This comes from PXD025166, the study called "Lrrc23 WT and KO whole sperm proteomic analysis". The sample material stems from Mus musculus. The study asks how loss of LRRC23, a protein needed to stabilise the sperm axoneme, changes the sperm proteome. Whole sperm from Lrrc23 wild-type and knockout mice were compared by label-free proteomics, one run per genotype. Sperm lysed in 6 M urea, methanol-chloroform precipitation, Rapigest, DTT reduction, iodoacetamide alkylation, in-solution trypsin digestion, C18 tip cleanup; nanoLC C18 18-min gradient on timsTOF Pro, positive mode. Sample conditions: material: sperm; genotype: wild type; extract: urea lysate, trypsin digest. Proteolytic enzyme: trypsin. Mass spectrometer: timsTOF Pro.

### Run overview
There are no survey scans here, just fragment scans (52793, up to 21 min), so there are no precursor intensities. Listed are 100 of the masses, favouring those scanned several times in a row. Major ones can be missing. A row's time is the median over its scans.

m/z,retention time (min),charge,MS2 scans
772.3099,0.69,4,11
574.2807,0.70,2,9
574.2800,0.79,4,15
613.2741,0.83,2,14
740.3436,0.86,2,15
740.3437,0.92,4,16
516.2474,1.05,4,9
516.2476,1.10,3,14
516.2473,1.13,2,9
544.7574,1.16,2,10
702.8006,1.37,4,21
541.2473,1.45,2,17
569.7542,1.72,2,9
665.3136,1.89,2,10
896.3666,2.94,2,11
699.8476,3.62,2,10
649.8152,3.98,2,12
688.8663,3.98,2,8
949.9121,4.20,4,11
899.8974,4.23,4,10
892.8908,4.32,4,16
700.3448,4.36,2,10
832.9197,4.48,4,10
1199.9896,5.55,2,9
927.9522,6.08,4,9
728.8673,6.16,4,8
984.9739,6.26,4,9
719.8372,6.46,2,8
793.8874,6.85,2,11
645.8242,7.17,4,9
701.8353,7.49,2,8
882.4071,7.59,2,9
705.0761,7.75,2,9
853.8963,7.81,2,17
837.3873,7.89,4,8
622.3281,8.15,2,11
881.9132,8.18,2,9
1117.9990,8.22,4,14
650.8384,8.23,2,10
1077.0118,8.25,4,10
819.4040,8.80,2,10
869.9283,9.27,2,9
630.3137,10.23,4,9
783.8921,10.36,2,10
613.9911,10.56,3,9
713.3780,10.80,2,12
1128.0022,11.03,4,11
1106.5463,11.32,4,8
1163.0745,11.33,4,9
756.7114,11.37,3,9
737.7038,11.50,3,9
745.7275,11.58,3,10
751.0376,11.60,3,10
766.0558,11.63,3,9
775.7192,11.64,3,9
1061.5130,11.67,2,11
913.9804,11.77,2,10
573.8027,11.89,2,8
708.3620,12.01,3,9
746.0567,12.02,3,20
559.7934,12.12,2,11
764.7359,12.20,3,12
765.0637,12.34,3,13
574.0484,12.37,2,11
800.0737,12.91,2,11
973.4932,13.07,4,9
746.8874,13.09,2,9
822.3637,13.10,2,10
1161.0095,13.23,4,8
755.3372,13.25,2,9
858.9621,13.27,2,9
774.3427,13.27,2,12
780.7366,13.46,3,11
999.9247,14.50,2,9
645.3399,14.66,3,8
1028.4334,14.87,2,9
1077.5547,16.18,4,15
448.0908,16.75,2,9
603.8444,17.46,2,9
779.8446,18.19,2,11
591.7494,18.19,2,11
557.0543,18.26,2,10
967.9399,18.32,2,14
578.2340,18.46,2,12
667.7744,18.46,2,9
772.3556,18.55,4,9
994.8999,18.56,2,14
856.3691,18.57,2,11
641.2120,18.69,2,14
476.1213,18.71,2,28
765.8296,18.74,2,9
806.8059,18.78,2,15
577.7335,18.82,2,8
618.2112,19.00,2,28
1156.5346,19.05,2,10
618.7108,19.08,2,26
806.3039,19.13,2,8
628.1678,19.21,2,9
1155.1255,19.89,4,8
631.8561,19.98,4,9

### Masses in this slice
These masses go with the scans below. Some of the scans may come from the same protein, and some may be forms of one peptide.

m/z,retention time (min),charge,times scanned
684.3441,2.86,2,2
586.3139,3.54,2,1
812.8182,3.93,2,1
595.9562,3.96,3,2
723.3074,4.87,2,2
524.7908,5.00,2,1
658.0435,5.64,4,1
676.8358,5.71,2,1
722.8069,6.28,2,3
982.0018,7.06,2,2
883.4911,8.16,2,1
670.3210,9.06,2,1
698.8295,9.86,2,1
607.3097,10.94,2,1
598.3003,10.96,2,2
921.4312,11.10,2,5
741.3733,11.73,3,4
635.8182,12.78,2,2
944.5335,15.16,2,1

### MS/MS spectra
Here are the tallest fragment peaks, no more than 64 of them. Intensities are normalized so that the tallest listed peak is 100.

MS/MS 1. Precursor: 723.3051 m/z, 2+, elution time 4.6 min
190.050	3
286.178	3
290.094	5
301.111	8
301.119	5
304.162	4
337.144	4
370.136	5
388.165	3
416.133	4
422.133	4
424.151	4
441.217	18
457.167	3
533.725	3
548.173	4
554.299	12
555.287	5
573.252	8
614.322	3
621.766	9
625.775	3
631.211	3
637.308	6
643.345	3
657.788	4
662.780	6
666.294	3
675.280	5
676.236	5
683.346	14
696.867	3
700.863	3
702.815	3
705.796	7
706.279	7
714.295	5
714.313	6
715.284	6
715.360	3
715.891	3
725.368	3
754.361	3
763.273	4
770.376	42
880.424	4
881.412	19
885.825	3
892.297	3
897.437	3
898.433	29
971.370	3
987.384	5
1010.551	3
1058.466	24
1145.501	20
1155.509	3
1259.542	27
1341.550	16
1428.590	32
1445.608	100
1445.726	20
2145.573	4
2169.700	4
Annotation: 304.162 = y(2), 441.217 = y(3), 554.299 = y(4), 683.346 = y(5), 770.376 = y(6), 898.433 = y(7), 1058.466 = y(8), 1145.501 = y(9), 573.252 = y(9)++, 1259.542 = y(10), 301.111 = b(3), 548.173 = b(5), 676.236 = b(6), 763.273 = b(7), 892.297 = b(8), 880.424 = y(7)-H2O, 881.412 = y(7)-NH3, 621.766 = y(10)-NH3++, 370.136 = b(4)-H2O, 987.384 = b(9)-H2O, 714.295 = precursor-H2O++, 1445.608 = precursor
Sequences that fit:
* DANSC[+57.0215]QSELHER - 99%

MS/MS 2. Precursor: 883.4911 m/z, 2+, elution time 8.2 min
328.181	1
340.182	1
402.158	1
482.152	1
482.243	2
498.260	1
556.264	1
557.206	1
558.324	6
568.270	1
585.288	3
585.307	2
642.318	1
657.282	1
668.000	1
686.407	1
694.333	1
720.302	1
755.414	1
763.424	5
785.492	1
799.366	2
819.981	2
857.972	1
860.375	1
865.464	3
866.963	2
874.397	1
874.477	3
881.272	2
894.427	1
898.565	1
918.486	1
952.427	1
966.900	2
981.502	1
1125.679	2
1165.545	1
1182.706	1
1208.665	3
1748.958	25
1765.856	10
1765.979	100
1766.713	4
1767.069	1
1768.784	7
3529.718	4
Annotation: 558.324 = y(6), 686.407 = y(7), 785.492 = y(8), 898.565 = y(9), 498.260 = b(4), 585.307 = b(5), 642.318 = b(6), 981.502 = b(9), 1208.665 = b(11), 568.270 = b(5)-NH3, 874.477 = precursor-H2O++, 1765.979 = precursor
Sequences that fit:
* QLQQSGPELVKPGASVK - 90%

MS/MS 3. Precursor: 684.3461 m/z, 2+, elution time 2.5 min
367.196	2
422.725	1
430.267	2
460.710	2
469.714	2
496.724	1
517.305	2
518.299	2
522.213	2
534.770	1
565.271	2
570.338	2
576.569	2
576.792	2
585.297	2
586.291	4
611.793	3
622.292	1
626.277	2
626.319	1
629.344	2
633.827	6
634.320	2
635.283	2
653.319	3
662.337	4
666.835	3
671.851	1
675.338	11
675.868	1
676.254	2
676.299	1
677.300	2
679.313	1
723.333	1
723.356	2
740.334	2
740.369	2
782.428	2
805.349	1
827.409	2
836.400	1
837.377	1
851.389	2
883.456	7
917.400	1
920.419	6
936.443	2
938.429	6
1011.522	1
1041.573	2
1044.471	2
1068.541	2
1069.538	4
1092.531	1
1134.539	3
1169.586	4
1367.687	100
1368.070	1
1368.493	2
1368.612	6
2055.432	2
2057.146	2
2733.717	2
Annotation: 430.267 = y(4), 517.305 = y(5), 782.428 = y(7), 883.456 = y(8), 1011.522 = y(9), 1068.541 = y(10), 534.770 = y(10)++, 1169.586 = y(11), 585.297 = y(11)++, 633.827 = y(12)++, 586.291 = b(6), 723.333 = b(7), 851.389 = b(8), 938.429 = b(9), 469.714 = b(9)++, 1134.539 = b(11), 576.792 = y(11)-NH3++, 920.419 = b(9)-H2O, 460.710 = b(9)-H2O++, 675.338 = precursor-H2O++, 1367.687 = precursor, 622.292 = PTGQTH internal
Sequences that fit:
* TPTGQTHQSPVSK - 99%

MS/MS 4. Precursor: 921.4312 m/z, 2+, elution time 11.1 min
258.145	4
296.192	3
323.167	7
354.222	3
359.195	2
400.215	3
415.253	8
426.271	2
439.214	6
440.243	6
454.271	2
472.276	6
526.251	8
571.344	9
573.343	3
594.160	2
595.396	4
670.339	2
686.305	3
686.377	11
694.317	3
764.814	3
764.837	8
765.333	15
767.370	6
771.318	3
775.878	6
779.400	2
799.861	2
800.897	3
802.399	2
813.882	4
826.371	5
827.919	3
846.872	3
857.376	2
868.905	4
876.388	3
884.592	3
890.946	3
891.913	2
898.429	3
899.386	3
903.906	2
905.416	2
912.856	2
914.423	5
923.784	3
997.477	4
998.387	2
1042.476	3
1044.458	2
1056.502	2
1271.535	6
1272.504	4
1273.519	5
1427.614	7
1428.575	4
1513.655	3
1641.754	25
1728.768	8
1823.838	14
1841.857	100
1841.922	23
Annotation: 439.214 = y(3), 526.251 = y(4), 826.371 = y(6), 1271.535 = y(10), 1427.614 = y(12), 764.837 = y(13)++, 1641.754 = y(14), 1728.768 = y(15), 415.253 = b(4), 472.276 = b(5), 571.344 = b(6), 686.377 = b(7), 258.145 = y(2)-H2O, 694.317 = y(5)-H2O, 296.192 = b(3)-H2O, 454.271 = b(5)-H2O, 898.429 = b(9)-NH3, 1841.857 = precursor, 359.195 = SLTG internal
Sequences that fit:
* ISLTGVDDNTNWSYEK - 99%

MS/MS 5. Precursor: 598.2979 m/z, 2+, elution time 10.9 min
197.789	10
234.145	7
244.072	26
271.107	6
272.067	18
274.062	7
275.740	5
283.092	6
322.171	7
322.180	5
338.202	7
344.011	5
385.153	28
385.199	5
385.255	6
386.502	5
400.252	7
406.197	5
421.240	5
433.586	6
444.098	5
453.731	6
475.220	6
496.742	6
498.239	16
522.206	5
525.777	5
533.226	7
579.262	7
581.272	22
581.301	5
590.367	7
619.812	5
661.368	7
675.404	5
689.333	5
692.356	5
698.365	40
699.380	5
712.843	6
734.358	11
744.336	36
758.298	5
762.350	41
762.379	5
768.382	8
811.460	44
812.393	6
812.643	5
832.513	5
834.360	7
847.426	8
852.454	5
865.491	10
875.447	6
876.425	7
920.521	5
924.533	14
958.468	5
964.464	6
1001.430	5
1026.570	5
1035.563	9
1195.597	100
Annotation: 234.145 = y(2), 698.365 = y(6), 811.460 = y(7), 924.533 = y(8), 1035.563 = y(9), 272.067 = b(2), 385.153 = b(3), 498.239 = b(4), 762.350 = b(6), 875.447 = b(7), 581.272 = b(5)-H2O, 744.336 = b(6)-H2O, 244.072 = a(2), 734.358 = a(6), 1195.597 = precursor
Sequences that fit:
* C[+57.0215]E[-18.0106]LITYLSSK - 90%

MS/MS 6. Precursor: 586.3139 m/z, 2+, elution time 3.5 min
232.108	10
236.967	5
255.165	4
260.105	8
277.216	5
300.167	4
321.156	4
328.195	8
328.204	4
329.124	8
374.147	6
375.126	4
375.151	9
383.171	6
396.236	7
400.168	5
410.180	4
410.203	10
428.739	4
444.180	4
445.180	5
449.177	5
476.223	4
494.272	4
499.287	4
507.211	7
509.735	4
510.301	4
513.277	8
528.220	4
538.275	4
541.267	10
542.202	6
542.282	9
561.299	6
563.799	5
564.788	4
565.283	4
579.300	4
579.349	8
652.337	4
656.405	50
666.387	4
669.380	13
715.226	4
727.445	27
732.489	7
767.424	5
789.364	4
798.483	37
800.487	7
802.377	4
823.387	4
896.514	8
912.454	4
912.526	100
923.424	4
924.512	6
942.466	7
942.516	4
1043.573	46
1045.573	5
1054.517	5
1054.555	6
Annotation: 656.405 = y(6), 727.445 = y(7), 798.483 = y(8), 912.526 = y(9), 1043.573 = y(10), 260.105 = b(2), 374.147 = b(3), 445.180 = b(4), 232.108 = a(2)
Sequences that fit:
* [+57.0215]-AMNAAGNLKPK - 45%
* AM[+57.0215]NAAGNLKPK - 35%

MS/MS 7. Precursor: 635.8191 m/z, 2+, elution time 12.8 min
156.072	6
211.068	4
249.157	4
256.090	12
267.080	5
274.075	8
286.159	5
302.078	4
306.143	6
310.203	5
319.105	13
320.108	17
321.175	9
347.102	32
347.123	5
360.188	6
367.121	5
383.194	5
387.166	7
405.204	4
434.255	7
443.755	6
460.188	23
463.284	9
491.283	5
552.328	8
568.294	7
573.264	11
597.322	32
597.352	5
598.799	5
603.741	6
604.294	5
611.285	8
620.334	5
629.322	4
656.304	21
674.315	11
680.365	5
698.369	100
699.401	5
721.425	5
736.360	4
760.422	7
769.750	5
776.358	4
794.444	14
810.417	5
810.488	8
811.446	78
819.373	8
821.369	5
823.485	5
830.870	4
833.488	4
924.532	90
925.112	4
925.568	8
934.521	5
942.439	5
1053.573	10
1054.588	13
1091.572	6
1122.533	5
Against scan 5, this peptide measures about 75.04 Da heavier. Shared peaks include that scan's y(6), y(7) and y(8). Moved by the same mass: that scan's b(2) to 347.102, b(3) to 460.188.
Annotation: 321.175 = y(3), 434.255 = y(4), 597.322 = y(5), 698.369 = y(6), 811.446 = y(7), 924.532 = y(8), 1053.573 = y(9), 347.102 = b(2), 460.188 = b(3), 573.264 = b(4), 674.315 = b(5), 680.365 = y(6)-H2O, 656.304 = b(5)-H2O, 819.373 = b(6)-H2O, 319.105 = a(2), 491.283 = LITY internal
Sequences that fit:
* [+57.0215]-C[+57.0215]ELITYLSSK - 90%

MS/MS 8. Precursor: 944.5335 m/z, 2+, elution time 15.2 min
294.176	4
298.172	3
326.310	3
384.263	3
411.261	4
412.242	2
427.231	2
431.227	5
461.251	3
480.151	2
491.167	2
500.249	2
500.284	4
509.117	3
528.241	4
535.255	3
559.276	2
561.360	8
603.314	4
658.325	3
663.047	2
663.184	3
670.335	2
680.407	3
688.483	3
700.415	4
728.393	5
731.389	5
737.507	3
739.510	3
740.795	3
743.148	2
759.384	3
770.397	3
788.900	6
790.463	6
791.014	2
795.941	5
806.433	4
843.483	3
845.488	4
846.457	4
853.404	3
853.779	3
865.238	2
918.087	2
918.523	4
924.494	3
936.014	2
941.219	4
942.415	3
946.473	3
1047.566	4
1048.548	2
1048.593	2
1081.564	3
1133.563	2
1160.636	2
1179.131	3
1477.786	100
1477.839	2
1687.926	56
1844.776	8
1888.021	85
Annotation: 561.360 = y(5), 790.463 = y(8), 918.523 = y(9), 1047.566 = y(10), 1160.636 = y(11), 1477.786 = y(14), 795.941 = y(15)++, 1687.926 = y(16), 298.172 = b(3), 411.261 = b(4), 728.393 = b(7), 1081.564 = b(10)-NH3, 936.014 = precursor-NH3++, 431.227 = LPGY internal
Sequences that fit:
* SLPLPGYLEQGTATSLIK - 85%

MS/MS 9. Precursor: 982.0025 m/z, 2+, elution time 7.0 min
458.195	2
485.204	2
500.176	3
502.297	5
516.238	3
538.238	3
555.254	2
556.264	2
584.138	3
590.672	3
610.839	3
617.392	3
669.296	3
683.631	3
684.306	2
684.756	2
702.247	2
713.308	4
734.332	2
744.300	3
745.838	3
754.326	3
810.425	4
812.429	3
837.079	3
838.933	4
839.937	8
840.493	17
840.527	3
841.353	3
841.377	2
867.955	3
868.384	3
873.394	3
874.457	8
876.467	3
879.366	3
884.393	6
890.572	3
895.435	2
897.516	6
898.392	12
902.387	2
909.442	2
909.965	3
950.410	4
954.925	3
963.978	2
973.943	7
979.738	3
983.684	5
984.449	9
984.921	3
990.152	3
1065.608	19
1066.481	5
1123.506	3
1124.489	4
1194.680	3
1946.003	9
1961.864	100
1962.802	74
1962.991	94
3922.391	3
Annotation: 502.297 = y(4), 840.493 = y(7), 1065.608 = y(9), 810.425 = y(16)++, 838.933 = y(17)++, 874.457 = y(18)++, 555.254 = b(7), 669.296 = b(9), 898.392 = b(11), 1123.506 = b(13), 1962.991 = precursor
Sequences that fit:
* [+57.0215]-ASAGPGGGGTQPQPQLNQLK - 40%

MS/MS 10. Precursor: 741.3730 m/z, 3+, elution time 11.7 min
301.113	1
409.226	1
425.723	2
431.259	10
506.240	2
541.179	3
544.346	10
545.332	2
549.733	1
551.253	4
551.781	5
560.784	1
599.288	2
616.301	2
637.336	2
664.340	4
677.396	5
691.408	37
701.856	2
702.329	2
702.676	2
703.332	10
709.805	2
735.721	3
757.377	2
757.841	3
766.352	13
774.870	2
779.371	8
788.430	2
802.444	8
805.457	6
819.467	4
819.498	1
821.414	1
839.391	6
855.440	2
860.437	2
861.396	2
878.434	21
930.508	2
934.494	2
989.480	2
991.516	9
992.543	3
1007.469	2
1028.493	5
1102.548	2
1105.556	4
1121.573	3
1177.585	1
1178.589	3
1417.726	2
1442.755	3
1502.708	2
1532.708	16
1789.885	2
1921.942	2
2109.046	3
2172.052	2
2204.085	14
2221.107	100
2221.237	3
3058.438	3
Annotation: 819.467 = y(7), 934.494 = y(8), 991.516 = y(9), 779.371 = b(7), 878.434 = b(8), 989.480 = b(9), 616.301 = b(11)++, 702.329 = b(13)++, 1502.708 = b(14), 802.444 = y(7)-NH3, 860.437 = b(8)-H2O
Sequences that fit:
* NKDGHINVQ[-17.0265]ELGDVM[+15.9949]KQLGK - 30%
* NKDGHINVQ[-17.0265]LEGDVM[+15.9949]KQLGK - 10%

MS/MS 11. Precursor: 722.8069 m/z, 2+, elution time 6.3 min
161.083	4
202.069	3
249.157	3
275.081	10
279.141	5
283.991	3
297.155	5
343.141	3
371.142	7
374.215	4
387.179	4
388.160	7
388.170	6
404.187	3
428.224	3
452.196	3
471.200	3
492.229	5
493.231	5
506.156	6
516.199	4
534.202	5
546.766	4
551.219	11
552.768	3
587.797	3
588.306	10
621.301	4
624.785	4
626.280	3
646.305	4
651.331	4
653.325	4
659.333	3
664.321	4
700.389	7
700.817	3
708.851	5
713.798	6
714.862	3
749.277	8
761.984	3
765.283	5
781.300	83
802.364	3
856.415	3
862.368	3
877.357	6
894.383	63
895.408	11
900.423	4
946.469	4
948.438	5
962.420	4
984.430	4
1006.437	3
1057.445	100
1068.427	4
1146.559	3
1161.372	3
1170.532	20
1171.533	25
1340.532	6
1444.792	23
Annotation: 492.229 = y(4), 781.300 = y(6), 894.383 = y(7), 1057.445 = y(8), 1170.532 = y(9), 275.081 = b(2), 388.160 = b(3), 551.219 = b(4), 388.170 = y(3)-NH3, 877.357 = y(7)-NH3, 371.142 = b(3)-NH3, 534.202 = b(4)-NH3, 646.305 = b(5)-H2O, 713.798 = precursor-H2O++, 506.156 = C[+57.0215]ESE internal, 1171.533 = y(9) isotope
Sequences that fit:
* NC[+57.0215]IYIC[+57.0215]ESEEK - 99%

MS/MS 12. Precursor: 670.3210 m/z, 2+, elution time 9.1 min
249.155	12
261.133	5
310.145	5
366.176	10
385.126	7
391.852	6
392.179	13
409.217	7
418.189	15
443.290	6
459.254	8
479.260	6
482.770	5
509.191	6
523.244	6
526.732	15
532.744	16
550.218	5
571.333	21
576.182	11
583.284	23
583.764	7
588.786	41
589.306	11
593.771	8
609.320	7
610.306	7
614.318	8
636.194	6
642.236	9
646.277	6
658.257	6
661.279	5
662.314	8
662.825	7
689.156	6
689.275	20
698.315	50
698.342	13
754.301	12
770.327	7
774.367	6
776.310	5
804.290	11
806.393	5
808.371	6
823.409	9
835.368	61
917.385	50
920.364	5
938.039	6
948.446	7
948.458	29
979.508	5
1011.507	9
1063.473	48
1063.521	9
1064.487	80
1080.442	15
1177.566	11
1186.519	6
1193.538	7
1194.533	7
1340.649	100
Annotation: 583.284 = y(4), 698.315 = y(5), 835.368 = y(6), 418.189 = y(6)++, 948.458 = y(7), 1063.473 = y(8), 588.786 = y(9)++, 392.179 = b(3), 917.385 = b(7), 1080.442 = b(8), 1193.538 = b(9), 523.244 = y(8)-H2O++, 249.155 = a(2), 366.176 = DLH internal, 479.260 = LDLH internal, 576.182 = HDC[+57.0215]Y internal, 1194.533 = b(9) isotope
Sequences that fit:
* YLDLHDC[+57.0215]YLK - 99%

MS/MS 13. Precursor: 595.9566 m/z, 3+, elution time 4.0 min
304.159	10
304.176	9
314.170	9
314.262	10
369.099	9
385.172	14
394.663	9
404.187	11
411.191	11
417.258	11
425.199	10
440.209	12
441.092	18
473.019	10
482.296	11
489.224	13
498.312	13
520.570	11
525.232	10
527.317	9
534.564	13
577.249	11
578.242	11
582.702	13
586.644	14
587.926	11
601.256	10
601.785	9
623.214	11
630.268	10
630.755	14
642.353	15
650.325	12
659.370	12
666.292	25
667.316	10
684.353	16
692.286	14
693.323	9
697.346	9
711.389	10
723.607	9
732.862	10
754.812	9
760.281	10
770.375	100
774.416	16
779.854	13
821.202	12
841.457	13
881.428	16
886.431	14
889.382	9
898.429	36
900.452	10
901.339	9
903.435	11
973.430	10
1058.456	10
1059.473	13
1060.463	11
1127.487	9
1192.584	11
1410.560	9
Against scan 1, this peptide measures about 340.25 Da heavier. Recurring here: scan 1's y(2), y(6), y(7) and y(8).
Annotation: 304.159 = y(2), 770.375 = y(6), 898.429 = y(7), 1058.456 = y(8), 630.268 = y(10)++, 779.854 = y(13)++, 527.317 = b(5), 1127.487 = y(9)-H2O
Sequences that fit:
* KVLDANSC[+57.0215]QSELHER - 90%

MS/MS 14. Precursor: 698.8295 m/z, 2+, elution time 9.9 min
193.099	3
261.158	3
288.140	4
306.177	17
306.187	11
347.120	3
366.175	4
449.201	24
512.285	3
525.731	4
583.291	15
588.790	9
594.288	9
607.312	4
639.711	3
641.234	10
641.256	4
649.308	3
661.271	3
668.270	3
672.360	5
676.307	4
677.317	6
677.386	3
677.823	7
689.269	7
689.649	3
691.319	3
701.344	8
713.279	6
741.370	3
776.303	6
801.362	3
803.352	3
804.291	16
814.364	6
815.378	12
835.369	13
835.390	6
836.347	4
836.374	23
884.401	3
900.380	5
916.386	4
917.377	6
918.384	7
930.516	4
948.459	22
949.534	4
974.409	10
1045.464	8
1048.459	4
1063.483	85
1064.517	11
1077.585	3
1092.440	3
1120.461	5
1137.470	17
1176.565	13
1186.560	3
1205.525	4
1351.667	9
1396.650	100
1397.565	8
Against scan 12, the neutral mass is about 57.02 Da heavier. Recurring here: scan 12's y(4), y(6), y(7), y(8) and y(9)++. Shifted by that mass: scan 12's b(3) to 449.201, b(7) to 974.409, b(8) to 1137.470.
Annotation: 583.291 = y(4), 835.369 = y(6), 948.459 = y(7), 1063.483 = y(8), 1176.565 = y(9), 588.790 = y(9)++, 449.201 = b(3), 814.364 = b(6), 974.409 = b(7), 1137.470 = b(8), 1045.464 = y(8)-H2O, 193.099 = a(1), 306.177 = a(2), 1396.650 = precursor, 366.175 = DLH internal
Sequences that fit:
* [+57.0215]-YLDLHDC[+57.0215]YLK - 85%

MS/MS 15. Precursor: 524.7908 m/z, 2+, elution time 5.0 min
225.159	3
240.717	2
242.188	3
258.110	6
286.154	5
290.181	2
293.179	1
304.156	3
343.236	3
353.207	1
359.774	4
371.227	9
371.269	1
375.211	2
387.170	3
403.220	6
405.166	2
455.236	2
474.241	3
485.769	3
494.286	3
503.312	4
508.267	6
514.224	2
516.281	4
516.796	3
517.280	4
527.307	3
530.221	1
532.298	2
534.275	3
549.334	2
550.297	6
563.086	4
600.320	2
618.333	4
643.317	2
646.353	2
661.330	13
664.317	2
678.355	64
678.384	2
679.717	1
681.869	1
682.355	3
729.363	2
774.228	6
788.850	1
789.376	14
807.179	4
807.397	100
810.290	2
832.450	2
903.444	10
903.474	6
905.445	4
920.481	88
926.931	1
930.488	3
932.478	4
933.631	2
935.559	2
Annotation: 550.297 = y(4), 678.355 = y(5), 807.397 = y(6), 920.481 = y(7), 242.188 = b(2), 371.227 = b(3), 646.353 = b(5), 661.330 = y(5)-NH3, 225.159 = b(2)-NH3, 343.236 = a(3), 516.281 = precursor-NH3++, 258.110 = EQ internal
Sequences that fit:
* KLEQFVER - 99%

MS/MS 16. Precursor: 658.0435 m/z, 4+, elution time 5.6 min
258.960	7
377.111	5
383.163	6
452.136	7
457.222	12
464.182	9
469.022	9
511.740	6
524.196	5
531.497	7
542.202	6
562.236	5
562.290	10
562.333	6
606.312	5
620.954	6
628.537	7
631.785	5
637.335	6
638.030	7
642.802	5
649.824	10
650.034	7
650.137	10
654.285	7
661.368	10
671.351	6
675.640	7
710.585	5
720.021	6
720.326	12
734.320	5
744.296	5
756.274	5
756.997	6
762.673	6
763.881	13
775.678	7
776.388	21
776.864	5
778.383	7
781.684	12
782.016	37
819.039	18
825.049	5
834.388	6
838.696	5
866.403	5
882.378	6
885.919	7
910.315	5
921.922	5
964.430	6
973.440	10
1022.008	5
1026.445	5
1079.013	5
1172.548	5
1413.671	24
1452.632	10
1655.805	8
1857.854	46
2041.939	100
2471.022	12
Annotation: 562.290 = y(5), 661.368 = y(6), 776.388 = y(7), 457.222 = y(8)++, 649.824 = y(11)++, 1413.671 = y(12), 763.881 = y(13)++, 1655.805 = y(14), 885.919 = y(15)++, 1857.854 = y(16), 2041.939 = y(18), 762.673 = y(20)+++, 781.684 = y(21)+++, 964.430 = y(17)-NH3++
Sequences that fit:
* TGQGEDPSSDELDKEQHDVTNATR - 99%

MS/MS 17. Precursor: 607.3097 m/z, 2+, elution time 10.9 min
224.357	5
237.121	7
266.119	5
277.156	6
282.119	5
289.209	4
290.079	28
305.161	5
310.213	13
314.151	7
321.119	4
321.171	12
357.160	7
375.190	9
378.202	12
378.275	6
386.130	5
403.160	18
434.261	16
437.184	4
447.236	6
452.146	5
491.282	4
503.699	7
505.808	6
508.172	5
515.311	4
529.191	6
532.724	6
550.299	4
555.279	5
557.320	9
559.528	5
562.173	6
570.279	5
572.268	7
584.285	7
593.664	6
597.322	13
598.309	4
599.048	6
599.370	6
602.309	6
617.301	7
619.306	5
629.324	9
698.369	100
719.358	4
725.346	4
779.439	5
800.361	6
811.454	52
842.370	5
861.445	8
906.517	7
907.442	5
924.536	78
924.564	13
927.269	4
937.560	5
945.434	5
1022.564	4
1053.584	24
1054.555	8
Against scan 7, the neutral mass is about 57.02 Da lighter. The peaks in common include scan 7's y(3), y(4), y(5), y(6), y(7), y(8) and y(9). Moved by the same mass: scan 7's b(2) to 290.079, b(3) to 403.160, b(5) to 617.301.
Annotation: 321.171 = y(3), 434.261 = y(4), 597.322 = y(5), 698.369 = y(6), 811.454 = y(7), 924.536 = y(8), 1053.584 = y(9), 290.079 = b(2), 403.160 = b(3), 617.301 = b(5), 906.517 = y(8)-H2O, 598.309 = precursor-H2O++, 277.156 = YL internal, 378.202 = ITY internal, 491.282 = LITY internal
Sequences that fit:
* C[+57.0215]ELITYLSSK - 99%

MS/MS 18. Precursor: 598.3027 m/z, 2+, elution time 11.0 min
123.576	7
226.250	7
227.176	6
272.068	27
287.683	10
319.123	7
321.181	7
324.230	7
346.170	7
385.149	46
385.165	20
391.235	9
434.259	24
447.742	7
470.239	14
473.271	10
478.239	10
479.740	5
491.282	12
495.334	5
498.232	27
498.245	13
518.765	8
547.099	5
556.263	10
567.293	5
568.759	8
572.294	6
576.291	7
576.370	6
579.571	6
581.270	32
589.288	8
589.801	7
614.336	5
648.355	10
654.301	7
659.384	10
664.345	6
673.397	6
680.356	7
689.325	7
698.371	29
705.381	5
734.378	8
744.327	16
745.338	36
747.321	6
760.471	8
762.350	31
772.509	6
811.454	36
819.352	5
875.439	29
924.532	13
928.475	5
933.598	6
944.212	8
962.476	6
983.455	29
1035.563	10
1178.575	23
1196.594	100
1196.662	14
The same precursor as scan 5 and at about the same time. Recurring here: that scan's b(3), b(4), b(6), b(7), y(6), y(7), y(8) and y(9).
Annotation: 321.181 = y(3), 434.259 = y(4), 698.371 = y(6), 811.454 = y(7), 924.532 = y(8), 1035.563 = y(9), 272.068 = b(2), 385.149 = b(3), 498.232 = b(4), 762.350 = b(6), 875.439 = b(7), 962.476 = b(8), 680.356 = y(6)-H2O, 581.270 = b(5)-H2O, 744.327 = b(6)-H2O, 470.239 = a(4), 589.288 = precursor-H2O++, 589.801 = precursor-NH3++, 227.176 = LI internal, 491.282 = LITY internal
Sequences that fit:
* C[+57.0215]E[-18.0106]LITYLSSK - 90%

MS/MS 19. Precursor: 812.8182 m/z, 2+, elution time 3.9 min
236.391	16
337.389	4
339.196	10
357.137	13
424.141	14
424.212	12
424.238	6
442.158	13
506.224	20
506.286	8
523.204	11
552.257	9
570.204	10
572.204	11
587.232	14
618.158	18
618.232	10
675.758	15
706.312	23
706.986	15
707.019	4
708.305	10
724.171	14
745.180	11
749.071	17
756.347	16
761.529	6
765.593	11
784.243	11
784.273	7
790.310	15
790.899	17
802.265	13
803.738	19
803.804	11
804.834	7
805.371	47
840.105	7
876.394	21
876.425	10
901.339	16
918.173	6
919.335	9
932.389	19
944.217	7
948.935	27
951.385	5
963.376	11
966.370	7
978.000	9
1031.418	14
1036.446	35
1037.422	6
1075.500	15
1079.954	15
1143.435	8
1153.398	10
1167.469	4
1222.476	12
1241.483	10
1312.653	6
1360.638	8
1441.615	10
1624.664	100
Annotation: 506.224 = y(4), 706.312 = y(6), 805.371 = y(7), 876.394 = y(8), 1036.446 = y(9), 1222.476 = y(11), 919.335 = b(9), 618.232 = y(5)-NH3, 442.158 = b(5)-H2O, 802.265 = b(8)-H2O, 901.339 = b(9)-H2O, 803.804 = precursor-H2O++
Sequences that fit:
* EGESGEC[+57.0215]AVAESEDR - 90%

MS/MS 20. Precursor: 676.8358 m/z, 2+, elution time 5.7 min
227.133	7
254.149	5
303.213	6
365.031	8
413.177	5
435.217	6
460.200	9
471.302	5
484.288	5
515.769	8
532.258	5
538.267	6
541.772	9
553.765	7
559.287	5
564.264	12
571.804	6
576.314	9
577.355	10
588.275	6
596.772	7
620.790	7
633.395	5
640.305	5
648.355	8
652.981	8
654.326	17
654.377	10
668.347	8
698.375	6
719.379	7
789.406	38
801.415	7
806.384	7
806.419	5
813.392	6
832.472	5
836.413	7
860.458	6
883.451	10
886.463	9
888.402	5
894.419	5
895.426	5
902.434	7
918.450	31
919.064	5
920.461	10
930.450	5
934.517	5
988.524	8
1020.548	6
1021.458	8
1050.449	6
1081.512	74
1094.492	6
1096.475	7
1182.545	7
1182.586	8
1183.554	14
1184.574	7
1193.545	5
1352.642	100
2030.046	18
Annotation: 303.213 = y(2), 789.406 = y(6), 918.450 = y(7), 1081.512 = y(8), 1182.545 = y(9), 435.217 = b(3), 564.264 = b(4), 806.384 = b(6), 1050.449 = b(8), 532.258 = y(8)-H2O++, 254.149 = b(2)-H2O
Sequences that fit:
* [+57.0215]-LTYEIEDEKR - 85%

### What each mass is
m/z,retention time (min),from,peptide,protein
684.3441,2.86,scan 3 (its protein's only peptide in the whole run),TPTGQTHQSPVSK,Dynlt2 (rests on one peptide)
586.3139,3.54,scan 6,[+57.0215]-AMNAAGNLKPK (only a guess),"Ak9, if the peptide is right"
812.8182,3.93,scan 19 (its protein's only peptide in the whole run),EGESGEC[+57.0215]AVAESEDR,Bod1l (rests on one peptide)
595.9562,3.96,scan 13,KVLDANSC[+57.0215]QSELHER,Mark2
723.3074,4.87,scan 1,DANSC[+57.0215]QSELHER,Mark2
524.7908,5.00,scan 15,KLEQFVER,Ak9
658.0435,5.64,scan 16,TGQGEDPSSDELDKEQHDVTNATR,Ufl1
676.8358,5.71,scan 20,[+57.0215]-LTYEIEDEKR,Dsp
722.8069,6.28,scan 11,NC[+57.0215]IYIC[+57.0215]ESEEK,Ak9
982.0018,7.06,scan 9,[+57.0215]-ASAGPGGGGTQPQPQLNQLK (only a guess),"Ddx6, if the peptide is right"
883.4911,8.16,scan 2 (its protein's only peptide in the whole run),QLQQSGPELVKPGASVK,Igh-VJ558 (or a close relative) (rests on one peptide)
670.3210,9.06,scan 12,YLDLHDC[+57.0215]YLK,Sf3a3
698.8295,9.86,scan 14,[+57.0215]-YLDLHDC[+57.0215]YLK,Sf3a3
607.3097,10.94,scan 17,C[+57.0215]ELITYLSSK,Ak9
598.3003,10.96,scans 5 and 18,C[+57.0215]E[-18.0106]LITYLSSK,Ak9
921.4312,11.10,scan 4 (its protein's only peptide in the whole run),ISLTGVDDNTNWSYEK,Defb19 (rests on one peptide)
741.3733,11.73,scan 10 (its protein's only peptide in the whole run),NKDGHINVQ[-17.0265]ELGDVM[+15.9949]KQLGK (only a guess),"Calm5, if the peptide is right (rests on one peptide)"
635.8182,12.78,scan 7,[+57.0215]-C[+57.0215]ELITYLSSK,Ak9
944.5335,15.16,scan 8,SLPLPGYLEQGTATSLIK,Ak9

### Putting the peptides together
- Scans 1 and 13: 2 peptides of Serine/threonine-protein kinase MARK2 (Mark2, Q05512). These scans cover residues 704-718 of its 776 residues.
- Scans 5, 7, 8, 11, 15, 17 and 18: 4 peptides of Adenylate kinase 9 (Ak9, G3UYQ4). These scans cover residues 1739-1749, 1780-1797 and 1844-1861 of its 1894 residues. Scan 6 may belong here too.